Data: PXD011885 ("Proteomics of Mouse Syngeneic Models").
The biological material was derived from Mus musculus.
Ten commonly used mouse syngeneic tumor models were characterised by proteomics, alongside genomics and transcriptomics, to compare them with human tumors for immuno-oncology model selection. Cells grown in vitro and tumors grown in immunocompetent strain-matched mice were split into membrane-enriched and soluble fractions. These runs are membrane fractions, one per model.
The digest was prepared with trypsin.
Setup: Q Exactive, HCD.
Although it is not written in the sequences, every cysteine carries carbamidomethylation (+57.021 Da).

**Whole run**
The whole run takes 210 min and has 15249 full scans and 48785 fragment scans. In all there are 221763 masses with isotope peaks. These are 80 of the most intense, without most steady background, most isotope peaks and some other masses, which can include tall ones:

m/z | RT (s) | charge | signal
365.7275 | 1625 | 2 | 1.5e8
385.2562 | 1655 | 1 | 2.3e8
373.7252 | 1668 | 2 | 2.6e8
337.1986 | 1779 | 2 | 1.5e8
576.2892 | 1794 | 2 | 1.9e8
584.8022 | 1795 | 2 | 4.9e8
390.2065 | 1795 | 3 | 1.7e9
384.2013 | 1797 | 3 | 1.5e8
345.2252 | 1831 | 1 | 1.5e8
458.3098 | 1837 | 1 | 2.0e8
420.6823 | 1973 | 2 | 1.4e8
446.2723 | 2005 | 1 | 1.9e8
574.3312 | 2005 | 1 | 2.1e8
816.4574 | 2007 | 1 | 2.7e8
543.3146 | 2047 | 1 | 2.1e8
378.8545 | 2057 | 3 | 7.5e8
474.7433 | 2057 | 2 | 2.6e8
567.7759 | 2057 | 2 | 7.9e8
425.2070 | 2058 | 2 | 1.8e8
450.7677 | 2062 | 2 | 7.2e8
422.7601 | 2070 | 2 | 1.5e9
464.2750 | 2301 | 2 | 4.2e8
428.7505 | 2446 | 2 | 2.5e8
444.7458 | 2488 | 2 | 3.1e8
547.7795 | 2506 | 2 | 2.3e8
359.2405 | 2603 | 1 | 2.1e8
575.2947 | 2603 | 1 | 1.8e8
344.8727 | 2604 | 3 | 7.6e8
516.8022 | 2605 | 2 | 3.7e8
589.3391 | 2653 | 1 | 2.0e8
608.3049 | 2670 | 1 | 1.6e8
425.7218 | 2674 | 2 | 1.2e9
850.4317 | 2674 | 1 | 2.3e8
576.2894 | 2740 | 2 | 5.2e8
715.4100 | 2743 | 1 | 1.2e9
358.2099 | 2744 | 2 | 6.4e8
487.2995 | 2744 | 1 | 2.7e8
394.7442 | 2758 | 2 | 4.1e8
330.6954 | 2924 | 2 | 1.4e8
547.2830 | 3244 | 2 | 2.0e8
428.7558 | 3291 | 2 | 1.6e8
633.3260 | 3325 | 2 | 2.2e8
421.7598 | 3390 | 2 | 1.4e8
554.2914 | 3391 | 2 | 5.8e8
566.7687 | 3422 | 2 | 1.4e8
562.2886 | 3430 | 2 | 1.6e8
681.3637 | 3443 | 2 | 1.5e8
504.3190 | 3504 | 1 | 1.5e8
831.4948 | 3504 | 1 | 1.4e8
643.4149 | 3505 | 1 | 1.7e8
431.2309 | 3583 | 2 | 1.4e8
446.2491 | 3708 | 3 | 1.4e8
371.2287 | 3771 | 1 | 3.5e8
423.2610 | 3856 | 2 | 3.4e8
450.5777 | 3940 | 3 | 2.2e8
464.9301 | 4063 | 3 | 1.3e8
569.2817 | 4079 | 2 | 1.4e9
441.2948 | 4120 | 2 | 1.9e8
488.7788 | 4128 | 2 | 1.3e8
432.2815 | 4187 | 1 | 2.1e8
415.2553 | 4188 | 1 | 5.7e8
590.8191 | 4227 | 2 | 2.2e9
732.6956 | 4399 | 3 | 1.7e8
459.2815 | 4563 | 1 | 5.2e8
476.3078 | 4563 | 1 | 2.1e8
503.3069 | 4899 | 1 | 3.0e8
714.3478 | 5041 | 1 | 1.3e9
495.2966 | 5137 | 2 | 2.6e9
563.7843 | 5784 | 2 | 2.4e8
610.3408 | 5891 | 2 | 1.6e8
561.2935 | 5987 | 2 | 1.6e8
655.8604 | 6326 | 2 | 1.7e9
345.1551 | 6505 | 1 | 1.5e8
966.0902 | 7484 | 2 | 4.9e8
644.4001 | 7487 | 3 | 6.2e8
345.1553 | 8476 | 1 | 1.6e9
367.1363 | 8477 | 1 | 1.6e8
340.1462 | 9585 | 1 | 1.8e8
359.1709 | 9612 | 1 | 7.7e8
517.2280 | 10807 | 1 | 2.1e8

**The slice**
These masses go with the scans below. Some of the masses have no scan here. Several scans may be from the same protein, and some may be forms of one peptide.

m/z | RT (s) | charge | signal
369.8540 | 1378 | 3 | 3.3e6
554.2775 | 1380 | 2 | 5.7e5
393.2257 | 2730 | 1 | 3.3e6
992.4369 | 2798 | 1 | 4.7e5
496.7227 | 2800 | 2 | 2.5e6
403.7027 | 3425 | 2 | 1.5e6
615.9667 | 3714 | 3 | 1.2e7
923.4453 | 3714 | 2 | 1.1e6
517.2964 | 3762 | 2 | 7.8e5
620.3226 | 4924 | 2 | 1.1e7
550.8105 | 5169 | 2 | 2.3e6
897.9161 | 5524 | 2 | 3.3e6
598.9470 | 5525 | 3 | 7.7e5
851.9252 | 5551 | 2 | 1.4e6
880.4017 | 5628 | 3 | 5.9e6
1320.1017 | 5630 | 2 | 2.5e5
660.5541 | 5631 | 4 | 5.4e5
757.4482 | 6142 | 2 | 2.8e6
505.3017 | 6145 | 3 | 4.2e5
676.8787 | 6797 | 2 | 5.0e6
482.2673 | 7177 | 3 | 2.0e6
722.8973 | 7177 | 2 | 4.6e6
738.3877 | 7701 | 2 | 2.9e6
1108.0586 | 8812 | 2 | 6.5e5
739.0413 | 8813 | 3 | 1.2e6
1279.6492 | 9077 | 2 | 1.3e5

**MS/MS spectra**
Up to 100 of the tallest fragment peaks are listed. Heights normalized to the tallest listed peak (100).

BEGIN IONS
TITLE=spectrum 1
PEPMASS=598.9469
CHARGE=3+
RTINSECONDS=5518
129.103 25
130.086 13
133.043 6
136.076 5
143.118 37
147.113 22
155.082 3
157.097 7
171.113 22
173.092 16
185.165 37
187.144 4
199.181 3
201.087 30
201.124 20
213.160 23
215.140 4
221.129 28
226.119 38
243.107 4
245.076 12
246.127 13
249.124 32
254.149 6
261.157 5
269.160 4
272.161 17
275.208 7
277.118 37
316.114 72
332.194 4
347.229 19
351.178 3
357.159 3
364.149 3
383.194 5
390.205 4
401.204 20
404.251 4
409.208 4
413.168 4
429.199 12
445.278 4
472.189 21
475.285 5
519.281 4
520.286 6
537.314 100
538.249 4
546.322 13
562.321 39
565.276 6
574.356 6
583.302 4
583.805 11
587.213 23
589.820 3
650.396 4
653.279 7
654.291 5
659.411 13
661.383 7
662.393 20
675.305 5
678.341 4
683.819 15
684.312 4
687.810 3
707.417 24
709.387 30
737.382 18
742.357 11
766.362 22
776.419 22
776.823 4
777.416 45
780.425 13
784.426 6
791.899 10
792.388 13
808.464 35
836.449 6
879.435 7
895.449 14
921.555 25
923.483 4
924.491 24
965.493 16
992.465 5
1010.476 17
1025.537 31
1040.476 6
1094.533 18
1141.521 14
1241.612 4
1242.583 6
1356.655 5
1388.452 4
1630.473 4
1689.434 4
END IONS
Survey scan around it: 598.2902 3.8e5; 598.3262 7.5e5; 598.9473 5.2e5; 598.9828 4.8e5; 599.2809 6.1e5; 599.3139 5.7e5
Hits:
1) AEDIPQMDDAFSQTVK: almost certain
From: Myoferlin (Myof, Q69ZN7)
Annotation: 316.114 (b3) | 562.321 (y5) | 201.087 (b2) | 709.387 (y6) | 129.103 (y1-H2O) | 587.213 (internal PQMDD) | 147.113 (y1) | 472.189 (internal PQMD) | 401.204 (a4) | 347.229 (y3) | 1010.476 (y9) | 173.092 (a2) | 683.819 (y12 2+) | 895.449 (y8) | 1141.521 (y10) | 780.425 (y7) | 130.086 (y1-NH3) | 429.199 (b4) | 675.305 (y12-NH3 2+) | 475.285 (y4) | 992.465 (y9-H2O) | 357.159 (internal PQM)
Probable second peptide in the scan: VLVGANFEEVAFDEKK (3+, m/z 598.98): 213.160 (b2) | 275.208 (y2) | 404.251 (y3) | 519.281 (y4) | 737.382 (y6) | 836.449 (y7) | 965.493 (y8) | 1094.533 (y9) | 1241.612 (y10)

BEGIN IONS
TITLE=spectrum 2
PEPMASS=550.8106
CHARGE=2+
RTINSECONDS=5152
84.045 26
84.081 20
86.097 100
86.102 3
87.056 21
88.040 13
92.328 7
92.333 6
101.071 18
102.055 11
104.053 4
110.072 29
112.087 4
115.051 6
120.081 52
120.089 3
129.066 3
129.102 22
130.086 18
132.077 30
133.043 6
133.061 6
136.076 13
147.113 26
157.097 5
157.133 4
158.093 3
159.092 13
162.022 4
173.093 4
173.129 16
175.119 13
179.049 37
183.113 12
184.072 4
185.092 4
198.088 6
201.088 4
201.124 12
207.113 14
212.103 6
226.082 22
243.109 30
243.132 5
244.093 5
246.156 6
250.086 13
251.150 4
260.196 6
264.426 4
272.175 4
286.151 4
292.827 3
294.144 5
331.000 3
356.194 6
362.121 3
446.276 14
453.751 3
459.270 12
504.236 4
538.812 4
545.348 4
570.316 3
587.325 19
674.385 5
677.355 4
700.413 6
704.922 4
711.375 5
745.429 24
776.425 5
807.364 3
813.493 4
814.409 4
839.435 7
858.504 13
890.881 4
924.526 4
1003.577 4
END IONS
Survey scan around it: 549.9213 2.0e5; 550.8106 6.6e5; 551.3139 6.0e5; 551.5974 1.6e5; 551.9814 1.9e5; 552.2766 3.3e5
Hits:
1) NQLAEVWLK: almost certain
From: Myoferlin (Myof, Q69ZN7)
Annotation: 86.097 (L/I immonium) | 243.109 (b2) | 147.113 (y1) | 84.045 (E-H2O immonium) | 745.429 (y6) | 129.102 (y1-H2O) | 226.082 (b2-NH3) | 87.056 (a1) | 84.081 (K-NH3 immonium) | 101.071 (Q immonium) | 130.086 (y1-NH3) | 446.276 (y3) | 858.504 (y7) | 159.092 (W immonium) | 102.055 (E immonium) | 356.194 (b3) | 260.196 (y2) | 674.385 (y5) | 545.348 (y4)

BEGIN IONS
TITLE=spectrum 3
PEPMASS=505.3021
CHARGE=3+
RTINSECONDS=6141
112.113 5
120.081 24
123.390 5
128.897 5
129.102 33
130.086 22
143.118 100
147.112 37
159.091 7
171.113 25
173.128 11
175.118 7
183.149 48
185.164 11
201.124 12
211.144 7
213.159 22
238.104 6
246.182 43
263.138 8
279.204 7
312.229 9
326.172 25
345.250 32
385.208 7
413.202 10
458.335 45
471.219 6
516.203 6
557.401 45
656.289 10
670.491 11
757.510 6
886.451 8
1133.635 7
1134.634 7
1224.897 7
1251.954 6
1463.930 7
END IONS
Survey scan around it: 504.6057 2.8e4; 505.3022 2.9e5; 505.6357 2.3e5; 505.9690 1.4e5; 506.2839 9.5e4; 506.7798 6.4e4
Hits:
1) GIPLDSSSSLVIVVK: almost certain
From: Myoferlin (Myof, Q69ZN7)
Annotation: 143.118 (a2) | 183.149 (internal IP-CO) | 458.335 (y4) | 557.401 (y5) | 246.182 (y2) | 147.112 (y1) | 129.102 (y1-H2O) | 345.250 (y3) | 326.172 (internal PLD) | 171.113 (b2) | 130.086 (y1-NH3) | 213.159 (internal LV) | 201.124 (internal SL) | 185.164 (internal LV-CO) | 173.128 (y3 2+) | 670.491 (y6) | 413.202 (internal PLDS) | 312.229 (internal VIV) | 279.204 (y5 2+) | 1134.634 (y11 isotope) | 1133.635 (y11) | 211.144 (internal IP) | 757.510 (y7)

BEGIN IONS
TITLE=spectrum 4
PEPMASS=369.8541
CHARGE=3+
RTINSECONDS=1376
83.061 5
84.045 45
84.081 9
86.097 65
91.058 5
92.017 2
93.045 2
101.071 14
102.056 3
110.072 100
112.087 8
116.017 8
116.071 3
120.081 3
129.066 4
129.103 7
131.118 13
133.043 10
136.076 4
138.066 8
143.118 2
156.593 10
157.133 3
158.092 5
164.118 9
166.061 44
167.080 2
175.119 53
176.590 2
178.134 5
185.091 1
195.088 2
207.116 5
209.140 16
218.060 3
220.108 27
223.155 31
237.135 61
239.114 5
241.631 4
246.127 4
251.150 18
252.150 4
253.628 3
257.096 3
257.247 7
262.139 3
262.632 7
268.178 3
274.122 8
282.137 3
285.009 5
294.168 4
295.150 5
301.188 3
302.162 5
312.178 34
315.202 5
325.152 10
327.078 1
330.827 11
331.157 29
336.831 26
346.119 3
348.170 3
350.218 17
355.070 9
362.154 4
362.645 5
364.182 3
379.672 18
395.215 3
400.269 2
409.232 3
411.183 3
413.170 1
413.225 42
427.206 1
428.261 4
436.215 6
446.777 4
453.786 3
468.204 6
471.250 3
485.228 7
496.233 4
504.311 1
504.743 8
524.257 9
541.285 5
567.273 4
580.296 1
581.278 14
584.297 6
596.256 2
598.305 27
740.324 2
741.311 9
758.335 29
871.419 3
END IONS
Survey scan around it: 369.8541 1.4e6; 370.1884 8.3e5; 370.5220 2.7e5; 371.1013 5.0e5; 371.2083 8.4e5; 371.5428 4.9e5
Hits:
1) VHICGQTHR: almost certain
From: Myoferlin (Myof, Q69ZN7)
Annotation: 110.072 (H immonium) | 86.097 (L/I immonium) | 237.135 (b2) | 175.119 (y1) | 84.045 (Q-NH3 immonium) | 413.225 (y3) | 312.178 (y2) | 223.155 (internal HI-CO) | 758.335 (y6) | 598.305 (y5) | 336.831 (y8 3+) | 379.672 (y6 2+) | 251.150 (internal HI) | 350.218 (b3) | 209.140 (a2) | 101.071 (Q immonium) | 581.278 (y5-NH3) | 133.043 (C(cam) immonium) | 156.593 (y2 2+) | 524.257 (y4-NH3) | 741.311 (y6-NH3) | 112.087 (R-NH3 immonium) | 274.122 (internal IC) | 504.743 (y8 2+) | 262.632 (y4-NH3 2+) | 436.215 (y7 2+) | 468.204 (internal HICG) | 207.116 (y3 2+) | 541.285 (y4) | 295.150 (y2-NH3) | 239.114 (internal TH) | 158.092 (y1-NH3) | 567.273 (b5) | 246.127 (internal IC-CO) | 294.168 (y2-H2O) | 496.233 (y8-NH3 2+) | 262.139 (y4-H2O 2+) | 346.119 (internal CGQ) | 364.182 (p-NH3 3+) | 348.170 (b6 2+) | 411.183 (internal HIC) | 395.215 (y3-H2O) | 871.419 (y7) | 218.060 (internal CG) | 740.324 (y6-H2O) | 580.296 (y5-H2O) | 427.206 (y7-H2O 2+)

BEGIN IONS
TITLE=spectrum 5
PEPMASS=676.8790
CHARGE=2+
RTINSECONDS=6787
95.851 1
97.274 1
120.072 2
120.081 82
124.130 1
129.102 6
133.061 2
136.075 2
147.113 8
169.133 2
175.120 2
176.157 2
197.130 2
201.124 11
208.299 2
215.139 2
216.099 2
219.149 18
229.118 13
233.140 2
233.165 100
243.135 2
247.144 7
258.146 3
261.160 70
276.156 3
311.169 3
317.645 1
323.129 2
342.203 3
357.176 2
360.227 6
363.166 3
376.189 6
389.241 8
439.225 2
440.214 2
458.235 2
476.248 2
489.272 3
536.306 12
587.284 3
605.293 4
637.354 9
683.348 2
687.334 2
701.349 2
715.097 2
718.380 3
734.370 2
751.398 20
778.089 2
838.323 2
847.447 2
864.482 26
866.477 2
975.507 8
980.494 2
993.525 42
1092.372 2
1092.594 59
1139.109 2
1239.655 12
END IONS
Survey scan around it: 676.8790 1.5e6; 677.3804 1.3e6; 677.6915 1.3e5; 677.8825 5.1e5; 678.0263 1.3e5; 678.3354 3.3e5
Hits:
1) IFVELNTFLEK: almost certain
From: Myoferlin (Myof, Q69ZN7)
Annotation: 233.165 (a2) | 120.081 (F immonium) | 261.160 (b2) | 1092.594 (y9) | 993.525 (y8) | 864.482 (y7) | 751.398 (y6) | 219.149 (internal FV-CO) | 229.118 (internal VE) | 536.306 (y4) | 1239.655 (y10) | 201.124 (internal VE-CO) | 637.354 (y5) | 389.241 (y3) | 975.507 (y8-H2O) | 147.113 (y1) | 247.144 (internal FV) | 376.189 (internal FVE) | 360.227 (b3) | 129.102 (y1-H2O) | 276.156 (y2) | 489.272 (b4) | 342.203 (internal VEL) | 363.166 (internal NTF) | 258.146 (y2-H2O) | 476.248 (internal LNTF) | 734.370 (y6-NH3) | 215.139 (internal EL-CO) | 216.099 (internal NT) | 243.135 (internal EL) | 357.176 (internal ELN)

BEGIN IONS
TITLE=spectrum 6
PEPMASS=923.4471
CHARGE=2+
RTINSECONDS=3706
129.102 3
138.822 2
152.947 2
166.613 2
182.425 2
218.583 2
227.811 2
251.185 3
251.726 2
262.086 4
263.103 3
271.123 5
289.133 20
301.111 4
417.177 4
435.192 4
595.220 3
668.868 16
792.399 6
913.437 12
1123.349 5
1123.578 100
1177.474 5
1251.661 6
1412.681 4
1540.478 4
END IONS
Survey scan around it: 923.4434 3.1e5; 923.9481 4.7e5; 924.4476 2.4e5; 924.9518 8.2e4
Hits:
1) FDATCKPLASTTQYSR: highly likely
From: Myoferlin (Myof, Q69ZN7)
Annotation: 1123.578 (y10) | 289.133 (internal CK) | 913.437 (y8) | 792.399 (y14 2+) | 1251.661 (y11) | 262.086 (internal TC) | 417.177 (b4-H2O) | 435.192 (b4) | 263.103 (b2) | 595.220 (b5)

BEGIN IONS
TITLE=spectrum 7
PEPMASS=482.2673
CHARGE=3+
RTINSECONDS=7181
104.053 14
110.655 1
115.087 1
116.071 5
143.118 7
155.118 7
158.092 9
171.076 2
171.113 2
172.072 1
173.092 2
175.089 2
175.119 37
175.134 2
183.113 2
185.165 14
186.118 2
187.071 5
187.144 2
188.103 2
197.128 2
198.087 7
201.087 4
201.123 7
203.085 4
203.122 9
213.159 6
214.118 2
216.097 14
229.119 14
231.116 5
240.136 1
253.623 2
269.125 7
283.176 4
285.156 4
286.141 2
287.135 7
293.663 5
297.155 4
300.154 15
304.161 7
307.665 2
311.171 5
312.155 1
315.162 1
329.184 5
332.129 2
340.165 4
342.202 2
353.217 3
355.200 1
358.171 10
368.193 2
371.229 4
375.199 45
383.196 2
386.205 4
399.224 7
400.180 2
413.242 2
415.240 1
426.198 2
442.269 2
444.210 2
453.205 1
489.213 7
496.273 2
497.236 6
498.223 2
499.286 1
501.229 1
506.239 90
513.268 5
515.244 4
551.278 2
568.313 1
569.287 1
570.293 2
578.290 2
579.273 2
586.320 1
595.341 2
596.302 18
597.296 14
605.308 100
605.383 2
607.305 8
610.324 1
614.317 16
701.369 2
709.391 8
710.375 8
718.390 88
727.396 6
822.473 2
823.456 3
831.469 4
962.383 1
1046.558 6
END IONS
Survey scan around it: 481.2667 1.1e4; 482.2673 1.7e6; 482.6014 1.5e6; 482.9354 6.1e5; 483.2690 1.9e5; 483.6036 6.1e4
Hits:
1) LDAVNTLLVMAER: almost certain
From: Myoferlin (Myof, Q69ZN7)
Annotation: 605.308 (y5) | 506.239 (y4) | 718.390 (y6) | 375.199 (y3) | 175.119 (y1) | 596.302 (b6-H2O) | 614.317 (b6) | 300.154 (b3) | 229.119 (b2) | 104.053 (M immonium) | 185.165 (internal LV-CO) | 597.296 (b6-NH3) | 216.097 (internal NT) | 358.171 (y3-NH3) | 158.092 (y1-NH3) | 203.122 (internal VM-CO) | 709.391 (b7-H2O) | 710.375 (b7-NH3) | 287.135 (y2-NH3) | 489.213 (y4-NH3) | 143.118 (internal AV-CO) | 201.123 (a2) | 399.224 (b4) | 304.161 (y2) | 198.087 (internal NT-H2O) | 727.396 (b7) | 1046.558 (y9) | 213.159 (internal LV) | 311.171 (internal NTL-H2O) | 329.184 (internal NTL) | 231.116 (internal VM) | 187.071 (internal DA) | 513.268 (b5) | 201.087 (internal AE) | 285.156 (internal AVN) | 203.085 (internal MA) | 386.205 (internal AVNT) | 371.229 (a4) | 831.469 (y7) | 823.456 (b8-NH3) | 286.141 (internal DAV) | 332.129 (internal MAE) | 173.092 (internal AE-CO) | 701.369 (y6-NH3) | 175.089 (internal MA-CO) | 822.473 (b8-H2O) | 214.118 (internal VN) | 171.113 (internal AV) | 400.180 (internal DAVN) | 442.269 (internal NTLL) | 188.103 (y3 2+) | 253.623 (y4 2+) | 586.320 (a6) | 415.240 (internal LVMA)

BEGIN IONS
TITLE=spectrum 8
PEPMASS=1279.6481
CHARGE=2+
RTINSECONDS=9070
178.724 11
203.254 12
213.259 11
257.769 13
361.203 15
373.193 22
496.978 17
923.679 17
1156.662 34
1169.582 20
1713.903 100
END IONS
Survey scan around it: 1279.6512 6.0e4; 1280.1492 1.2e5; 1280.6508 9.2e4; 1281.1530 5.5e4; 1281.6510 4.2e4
Hits:
1) LMQLTEEPQNSMPDIIIWMIR: about even
From: Myoferlin (Myof, Q69ZN7), if the peptide is right
Annotation: 1713.903 (y14) | 1156.662 (y9) | 373.193 (b3)

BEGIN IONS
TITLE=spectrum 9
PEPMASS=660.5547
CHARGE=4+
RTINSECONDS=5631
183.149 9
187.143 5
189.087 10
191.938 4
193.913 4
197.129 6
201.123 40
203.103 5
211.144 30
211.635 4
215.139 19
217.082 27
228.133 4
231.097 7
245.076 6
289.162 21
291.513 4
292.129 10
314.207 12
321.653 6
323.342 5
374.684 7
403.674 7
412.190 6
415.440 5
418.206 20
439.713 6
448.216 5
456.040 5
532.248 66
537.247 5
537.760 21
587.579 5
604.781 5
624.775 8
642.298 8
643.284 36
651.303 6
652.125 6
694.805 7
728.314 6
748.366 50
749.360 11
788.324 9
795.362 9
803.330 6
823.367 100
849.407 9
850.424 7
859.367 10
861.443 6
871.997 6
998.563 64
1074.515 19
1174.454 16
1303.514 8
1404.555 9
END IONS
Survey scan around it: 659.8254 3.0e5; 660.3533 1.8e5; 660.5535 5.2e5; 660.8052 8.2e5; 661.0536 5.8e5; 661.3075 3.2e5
Hits:
1) SLLTEADAGHTEFTDEVYQNENR: highly likely
From: Myoferlin (Myof, Q69ZN7)
Annotation: 823.367 (y6) | 532.248 (y4) | 201.123 (b2) | 643.284 (y5-NH3) | 217.082 (internal TD) | 289.162 (y2) | 418.206 (y3) | 215.139 (internal LT) | 314.207 (b3) | 292.129 (internal YQ) | 189.087 (internal TD-CO) | 642.298 (y5-H2O) | 403.674 (y6-NH3 2+) | 231.097 (internal TE) | 197.129 (internal LT-H2O) | 412.190 (y6 2+) | 321.653 (y5-H2O 2+) | 245.076 (internal DE) | 187.143 (internal LT-CO) | 203.103 (internal TE-CO)

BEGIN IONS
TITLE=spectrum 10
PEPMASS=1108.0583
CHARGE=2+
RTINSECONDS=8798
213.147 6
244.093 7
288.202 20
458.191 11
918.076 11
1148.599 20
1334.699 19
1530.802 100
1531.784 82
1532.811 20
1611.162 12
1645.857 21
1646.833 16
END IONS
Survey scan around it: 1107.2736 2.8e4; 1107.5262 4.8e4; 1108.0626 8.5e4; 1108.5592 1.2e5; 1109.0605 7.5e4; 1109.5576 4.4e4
Hits:
1) VDNELNPVWNEILEFDLR: highly likely
From: Myoferlin (Myof, Q69ZN7)
Annotation: 1530.802 (y12) | 1148.599 (y9) | 288.202 (y2) | 458.191 (b4) | 244.093 (internal NE)

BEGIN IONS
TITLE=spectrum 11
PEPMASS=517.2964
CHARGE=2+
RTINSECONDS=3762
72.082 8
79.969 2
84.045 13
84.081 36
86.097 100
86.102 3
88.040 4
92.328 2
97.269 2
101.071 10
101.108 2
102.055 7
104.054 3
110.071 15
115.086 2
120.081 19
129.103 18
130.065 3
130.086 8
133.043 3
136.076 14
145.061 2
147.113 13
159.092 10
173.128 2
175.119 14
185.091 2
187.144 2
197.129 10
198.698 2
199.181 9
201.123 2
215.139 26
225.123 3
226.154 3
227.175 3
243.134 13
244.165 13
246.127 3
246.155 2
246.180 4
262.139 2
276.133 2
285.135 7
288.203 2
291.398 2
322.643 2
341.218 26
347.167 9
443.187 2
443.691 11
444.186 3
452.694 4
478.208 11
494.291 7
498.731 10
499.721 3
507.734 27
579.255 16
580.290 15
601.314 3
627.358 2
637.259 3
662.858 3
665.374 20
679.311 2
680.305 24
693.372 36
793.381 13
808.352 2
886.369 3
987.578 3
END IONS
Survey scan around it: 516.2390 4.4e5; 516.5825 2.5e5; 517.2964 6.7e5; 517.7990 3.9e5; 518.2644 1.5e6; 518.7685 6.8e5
Hits:
1) REFFLPPK: highly likely
From: Myoferlin (Myof, Q69ZN7)
Annotation: 86.097 (L/I immonium) | 693.372 (b5) | 84.081 (K-NH3 immonium) | 341.218 (y3) | 665.374 (a5) | 120.081 (F immonium) | 129.103 (y1-H2O) | 580.290 (b4) | 84.045 (E-H2O immonium) | 244.165 (y2) | 147.113 (y1) | 130.086 (y1-NH3) | 102.055 (E immonium) | 226.154 (y2-H2O) | 101.108 (K immonium)

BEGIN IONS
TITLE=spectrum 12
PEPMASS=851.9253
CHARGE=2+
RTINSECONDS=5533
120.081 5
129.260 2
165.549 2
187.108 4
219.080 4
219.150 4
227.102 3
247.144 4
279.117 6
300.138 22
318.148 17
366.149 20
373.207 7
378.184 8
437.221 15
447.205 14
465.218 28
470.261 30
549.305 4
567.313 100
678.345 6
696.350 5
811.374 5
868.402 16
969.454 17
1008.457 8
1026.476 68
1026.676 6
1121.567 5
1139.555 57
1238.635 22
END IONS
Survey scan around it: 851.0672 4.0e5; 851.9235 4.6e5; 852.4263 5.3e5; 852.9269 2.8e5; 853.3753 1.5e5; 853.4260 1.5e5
Hits:
1) VSMFVLGTGDEPPPEK: almost certain
From: Myoferlin (Myof, Q69ZN7)
Annotation: 567.313 (y5) | 1026.476 (y10) | 1139.555 (y11) | 470.261 (y4) | 465.218 (b4) | 1238.635 (y12) | 300.138 (b3-H2O) | 366.149 (internal SMF) | 318.148 (b3) | 969.454 (y9) | 868.402 (y8) | 437.221 (a4) | 447.205 (b4-H2O) | 1008.457 (y10-H2O) | 378.184 (internal MFV) | 373.207 (y3) | 279.117 (internal MF) | 678.345 (y6-H2O) | 811.374 (y7) | 120.081 (F immonium) | 696.350 (y6) | 247.144 (internal FV) | 219.150 (internal FV-CO) | 549.305 (y5-H2O) | 187.108 (b2) | 219.080 (internal SM) | 227.102 (internal EP)

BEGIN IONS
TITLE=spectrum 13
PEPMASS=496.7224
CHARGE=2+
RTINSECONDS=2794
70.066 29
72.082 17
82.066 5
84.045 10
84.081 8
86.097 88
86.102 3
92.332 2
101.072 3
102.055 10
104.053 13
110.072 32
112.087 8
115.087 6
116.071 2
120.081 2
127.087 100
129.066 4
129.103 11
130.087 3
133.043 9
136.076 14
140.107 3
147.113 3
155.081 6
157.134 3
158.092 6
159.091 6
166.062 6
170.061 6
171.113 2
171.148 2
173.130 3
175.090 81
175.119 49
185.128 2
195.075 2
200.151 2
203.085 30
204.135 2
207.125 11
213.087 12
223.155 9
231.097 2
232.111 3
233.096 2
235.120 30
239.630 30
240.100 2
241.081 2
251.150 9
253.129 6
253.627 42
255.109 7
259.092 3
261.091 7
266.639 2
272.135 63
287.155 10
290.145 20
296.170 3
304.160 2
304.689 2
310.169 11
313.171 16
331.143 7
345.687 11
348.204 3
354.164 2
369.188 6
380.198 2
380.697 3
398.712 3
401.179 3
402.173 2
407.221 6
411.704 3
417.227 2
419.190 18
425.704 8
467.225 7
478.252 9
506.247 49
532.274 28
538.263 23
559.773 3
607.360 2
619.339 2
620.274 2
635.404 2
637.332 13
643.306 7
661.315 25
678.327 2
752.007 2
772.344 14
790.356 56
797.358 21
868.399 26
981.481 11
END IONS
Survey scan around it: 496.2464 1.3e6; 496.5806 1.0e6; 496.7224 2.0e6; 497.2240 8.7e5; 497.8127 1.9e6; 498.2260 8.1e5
Hits:
1) AMEELEDR: almost certain
From: Myoferlin (Myof, Q69ZN7)
Annotation: 86.097 (L/I immonium) | 175.090 (a2) | 272.135 (y2-H2O) | 790.356 (y6) | 175.119 (y1) | 203.085 (b2) | 532.274 (y4) | 661.315 (y5) | 290.145 (y2) | 419.190 (y3) | 772.344 (y6-H2O) | 104.053 (M immonium) | 102.055 (E immonium) | 84.045 (E-H2O immonium) | 112.087 (R-NH3 immonium) | 643.306 (y5-H2O) | 158.092 (y1-NH3) | 401.179 (y3-H2O) | 266.639 (y4 2+)

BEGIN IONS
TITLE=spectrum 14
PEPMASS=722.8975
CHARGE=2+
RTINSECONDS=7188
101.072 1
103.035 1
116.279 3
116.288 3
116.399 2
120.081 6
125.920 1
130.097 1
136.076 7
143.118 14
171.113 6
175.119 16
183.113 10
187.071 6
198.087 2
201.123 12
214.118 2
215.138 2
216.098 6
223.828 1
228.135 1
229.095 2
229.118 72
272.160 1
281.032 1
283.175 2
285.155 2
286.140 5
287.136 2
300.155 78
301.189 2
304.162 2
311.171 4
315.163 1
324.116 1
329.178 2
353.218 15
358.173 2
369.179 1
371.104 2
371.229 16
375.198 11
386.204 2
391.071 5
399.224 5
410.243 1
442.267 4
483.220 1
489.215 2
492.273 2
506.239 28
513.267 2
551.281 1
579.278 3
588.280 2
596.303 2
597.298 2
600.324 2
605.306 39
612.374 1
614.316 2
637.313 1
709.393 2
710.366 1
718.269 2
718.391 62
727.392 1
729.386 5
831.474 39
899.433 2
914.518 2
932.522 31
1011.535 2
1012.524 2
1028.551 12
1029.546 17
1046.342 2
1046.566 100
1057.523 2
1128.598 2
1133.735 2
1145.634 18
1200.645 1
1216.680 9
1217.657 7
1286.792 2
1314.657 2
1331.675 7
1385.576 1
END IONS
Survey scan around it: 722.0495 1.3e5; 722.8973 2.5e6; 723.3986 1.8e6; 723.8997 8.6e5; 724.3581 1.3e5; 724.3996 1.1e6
The same neutral mass as scan 7, at another charge and at about the same time. The peaks in common include scan 7's y1, y2, y3, y4, y5, y6, y7 and y9.
Hits:
1) LDAVNTLLVMAER: almost certain
From: Myoferlin (Myof, Q69ZN7)
Annotation: 1046.566 (y9) | 300.155 (b3) | 229.118 (b2) | 718.391 (y6) | 605.306 (y5) | 831.474 (y7) | 932.522 (y8) | 506.239 (y4) | 1145.634 (y10) | 1029.546 (y9-NH3) | 175.119 (y1) | 371.229 (a4) | 143.118 (internal AV-CO) | 1028.551 (y9-H2O) | 201.123 (a2) | 375.198 (y3) | 1216.680 (y11) | 216.098 (internal NT) | 187.071 (internal DA) | 171.113 (internal AV) | 399.224 (b4) | 286.140 (internal DAV) | 442.267 (internal NTLL) | 198.087 (internal NT-H2O) | 304.162 (y2) | 596.303 (b6-H2O) | 358.173 (y3-NH3) | 489.215 (y4-NH3) | 709.393 (b7-H2O) | 214.118 (internal VN) | 914.518 (y8-H2O) | 513.267 (b5) | 386.204 (internal AVNT) | 287.136 (y2-NH3) | 215.138 (internal TL) | 285.155 (internal AVN) | 614.316 (b6) | 600.324 (y11-NH3 2+) | 588.280 (y5-NH3) | 1128.598 (y10-NH3) | 727.392 (b7) | 272.160 (a3) | 710.366 (b7-NH3)

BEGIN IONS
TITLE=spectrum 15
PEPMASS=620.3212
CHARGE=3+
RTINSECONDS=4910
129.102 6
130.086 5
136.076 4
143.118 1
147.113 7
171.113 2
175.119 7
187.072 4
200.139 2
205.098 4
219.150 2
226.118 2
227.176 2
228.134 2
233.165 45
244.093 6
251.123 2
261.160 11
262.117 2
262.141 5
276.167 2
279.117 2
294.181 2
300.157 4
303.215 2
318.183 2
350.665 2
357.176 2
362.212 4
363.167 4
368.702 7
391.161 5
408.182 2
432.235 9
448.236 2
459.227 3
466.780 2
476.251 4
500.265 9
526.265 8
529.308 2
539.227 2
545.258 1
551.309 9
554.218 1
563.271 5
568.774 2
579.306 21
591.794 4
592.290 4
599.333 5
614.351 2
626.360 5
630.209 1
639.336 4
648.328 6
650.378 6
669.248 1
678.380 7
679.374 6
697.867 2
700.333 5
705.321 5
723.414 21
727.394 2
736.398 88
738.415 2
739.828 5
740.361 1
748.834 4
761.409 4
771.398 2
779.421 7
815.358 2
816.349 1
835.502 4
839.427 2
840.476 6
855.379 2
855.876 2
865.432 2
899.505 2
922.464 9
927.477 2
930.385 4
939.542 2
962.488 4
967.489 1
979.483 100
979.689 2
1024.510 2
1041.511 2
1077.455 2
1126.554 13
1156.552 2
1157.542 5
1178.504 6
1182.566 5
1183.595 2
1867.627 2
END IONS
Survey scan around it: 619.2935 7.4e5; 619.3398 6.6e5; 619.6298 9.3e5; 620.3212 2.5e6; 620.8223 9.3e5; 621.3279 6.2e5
Relative to scan 12, this peptide measures about 156.11 Da heavier. Shifted by that mass: scan 12's y3 to 529.308 (y4 here), y4 to 626.360 (y5 here), y5 to 723.414 (y6 here), y7 to 967.489 (y8 here), y8 to 1024.510 (y9 here).
Hits:
1) VSMFVLGTGDEPPPEKR: highly likely
From: Myoferlin (Myof, Q69ZN7)
Annotation: 723.414 (y6) | 175.119 (y1) | 648.328 (y12 2+) | 1182.566 (y11) | 626.360 (y5) | 563.271 (y10 2+) | 362.212 (y6 2+) | 592.290 (y11 2+ isotope) | 639.336 (y12-H2O 2+) | 591.794 (y11 2+) | 529.308 (y4) | 303.215 (y2) | 697.867 (y13 2+) | 1024.510 (y9) | 771.398 (y14 2+) | 967.489 (y8)
Probable second peptide in the scan: RGFAFVTFDDHDSVDK (3+, m/z 619.29): 147.113 (y1) | 262.141 (y2) | 432.235 (b4) | 579.306 (b5) | 779.421 (b7) | 815.358 (y7) | 930.385 (y8) | 1041.511 (b9) | 1077.455 (y9)

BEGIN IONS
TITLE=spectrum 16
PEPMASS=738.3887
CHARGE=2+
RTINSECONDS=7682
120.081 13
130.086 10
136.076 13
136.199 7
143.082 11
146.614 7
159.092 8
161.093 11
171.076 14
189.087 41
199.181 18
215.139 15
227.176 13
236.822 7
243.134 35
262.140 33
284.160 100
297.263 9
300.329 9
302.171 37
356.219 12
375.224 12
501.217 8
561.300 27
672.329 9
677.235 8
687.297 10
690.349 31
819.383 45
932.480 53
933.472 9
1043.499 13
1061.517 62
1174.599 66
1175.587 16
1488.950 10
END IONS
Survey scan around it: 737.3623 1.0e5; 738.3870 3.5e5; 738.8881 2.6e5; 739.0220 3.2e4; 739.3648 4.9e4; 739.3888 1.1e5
Hits:
1) STLLEIEEWLDK: almost certain
From: Myoferlin (Myof, Q69ZN7)
Annotation: 284.160 (b3-H2O) | 1174.599 (y9) | 1061.517 (y8) | 932.480 (y7) | 819.383 (y6) | 189.087 (b2) | 302.171 (b3) | 243.134 (internal LE) | 262.140 (y2) | 690.349 (y5) | 561.300 (y4) | 199.181 (internal LL-CO) | 215.139 (internal TL) | 171.076 (b2-H2O) | 1043.499 (y8-H2O) | 227.176 (internal LL) | 356.219 (internal LLE) | 375.224 (y3) | 161.093 (a2) | 130.086 (y1-NH3) | 672.329 (y5-H2O) | 501.217 (internal EIEE) | 159.092 (W immonium)

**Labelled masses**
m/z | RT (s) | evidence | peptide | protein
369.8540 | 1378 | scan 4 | VHICGQTHR | Myof
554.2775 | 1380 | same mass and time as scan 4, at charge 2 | VHICGQTHR | Myof
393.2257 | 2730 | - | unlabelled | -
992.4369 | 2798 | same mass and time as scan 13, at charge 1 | AMEELEDR | Myof
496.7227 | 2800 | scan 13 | AMEELEDR | Myof
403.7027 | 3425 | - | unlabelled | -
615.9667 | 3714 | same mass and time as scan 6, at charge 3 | FDATCKPLASTTQYSR | Myof
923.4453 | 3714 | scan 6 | FDATCKPLASTTQYSR | Myof
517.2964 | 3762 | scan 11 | REFFLPPK | Myof
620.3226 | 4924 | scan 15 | VSMFVLGTGDEPPPEKR | Myof
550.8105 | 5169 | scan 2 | NQLAEVWLK | Myof
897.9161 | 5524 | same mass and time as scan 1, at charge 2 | AEDIPQMDDAFSQTVK | Myof
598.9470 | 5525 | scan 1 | AEDIPQMDDAFSQTVK | Myof
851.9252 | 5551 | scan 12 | VSMFVLGTGDEPPPEK | Myof
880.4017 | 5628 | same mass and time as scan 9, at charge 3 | SLLTEADAGHTEFTDEVYQNENR | Myof
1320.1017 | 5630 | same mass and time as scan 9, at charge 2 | SLLTEADAGHTEFTDEVYQNENR | Myof
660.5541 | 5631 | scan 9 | SLLTEADAGHTEFTDEVYQNENR | Myof
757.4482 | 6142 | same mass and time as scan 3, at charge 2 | GIPLDSSSSLVIVVK | Myof
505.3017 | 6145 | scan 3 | GIPLDSSSSLVIVVK | Myof
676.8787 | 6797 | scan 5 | IFVELNTFLEK | Myof
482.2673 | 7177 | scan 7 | LDAVNTLLVMAER | Myof
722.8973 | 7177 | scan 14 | LDAVNTLLVMAER | Myof
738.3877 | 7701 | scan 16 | STLLEIEEWLDK | Myof
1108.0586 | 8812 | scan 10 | VDNELNPVWNEILEFDLR | Myof
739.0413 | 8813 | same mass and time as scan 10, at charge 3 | VDNELNPVWNEILEFDLR | Myof
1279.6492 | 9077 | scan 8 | LMQLTEEPQNSMPDIIIWMIR (uncertain) | Myof, if the peptide is right

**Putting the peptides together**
- Scans 1, 2, 3, 4, 5, 6, 7, 9, 10, 11, 12, 13, 14, 15 and 16: 14 peptides of Myoferlin (Myof, Q69ZN7). These scans cover residues 38-70, 222-230, 318-334, 367-382, 524-534, 593-608, 641-653, 672-680, 736-747, 883-890, 905-927 and 1028-1035 of its 2048 residues. Scan 8 may belong here too.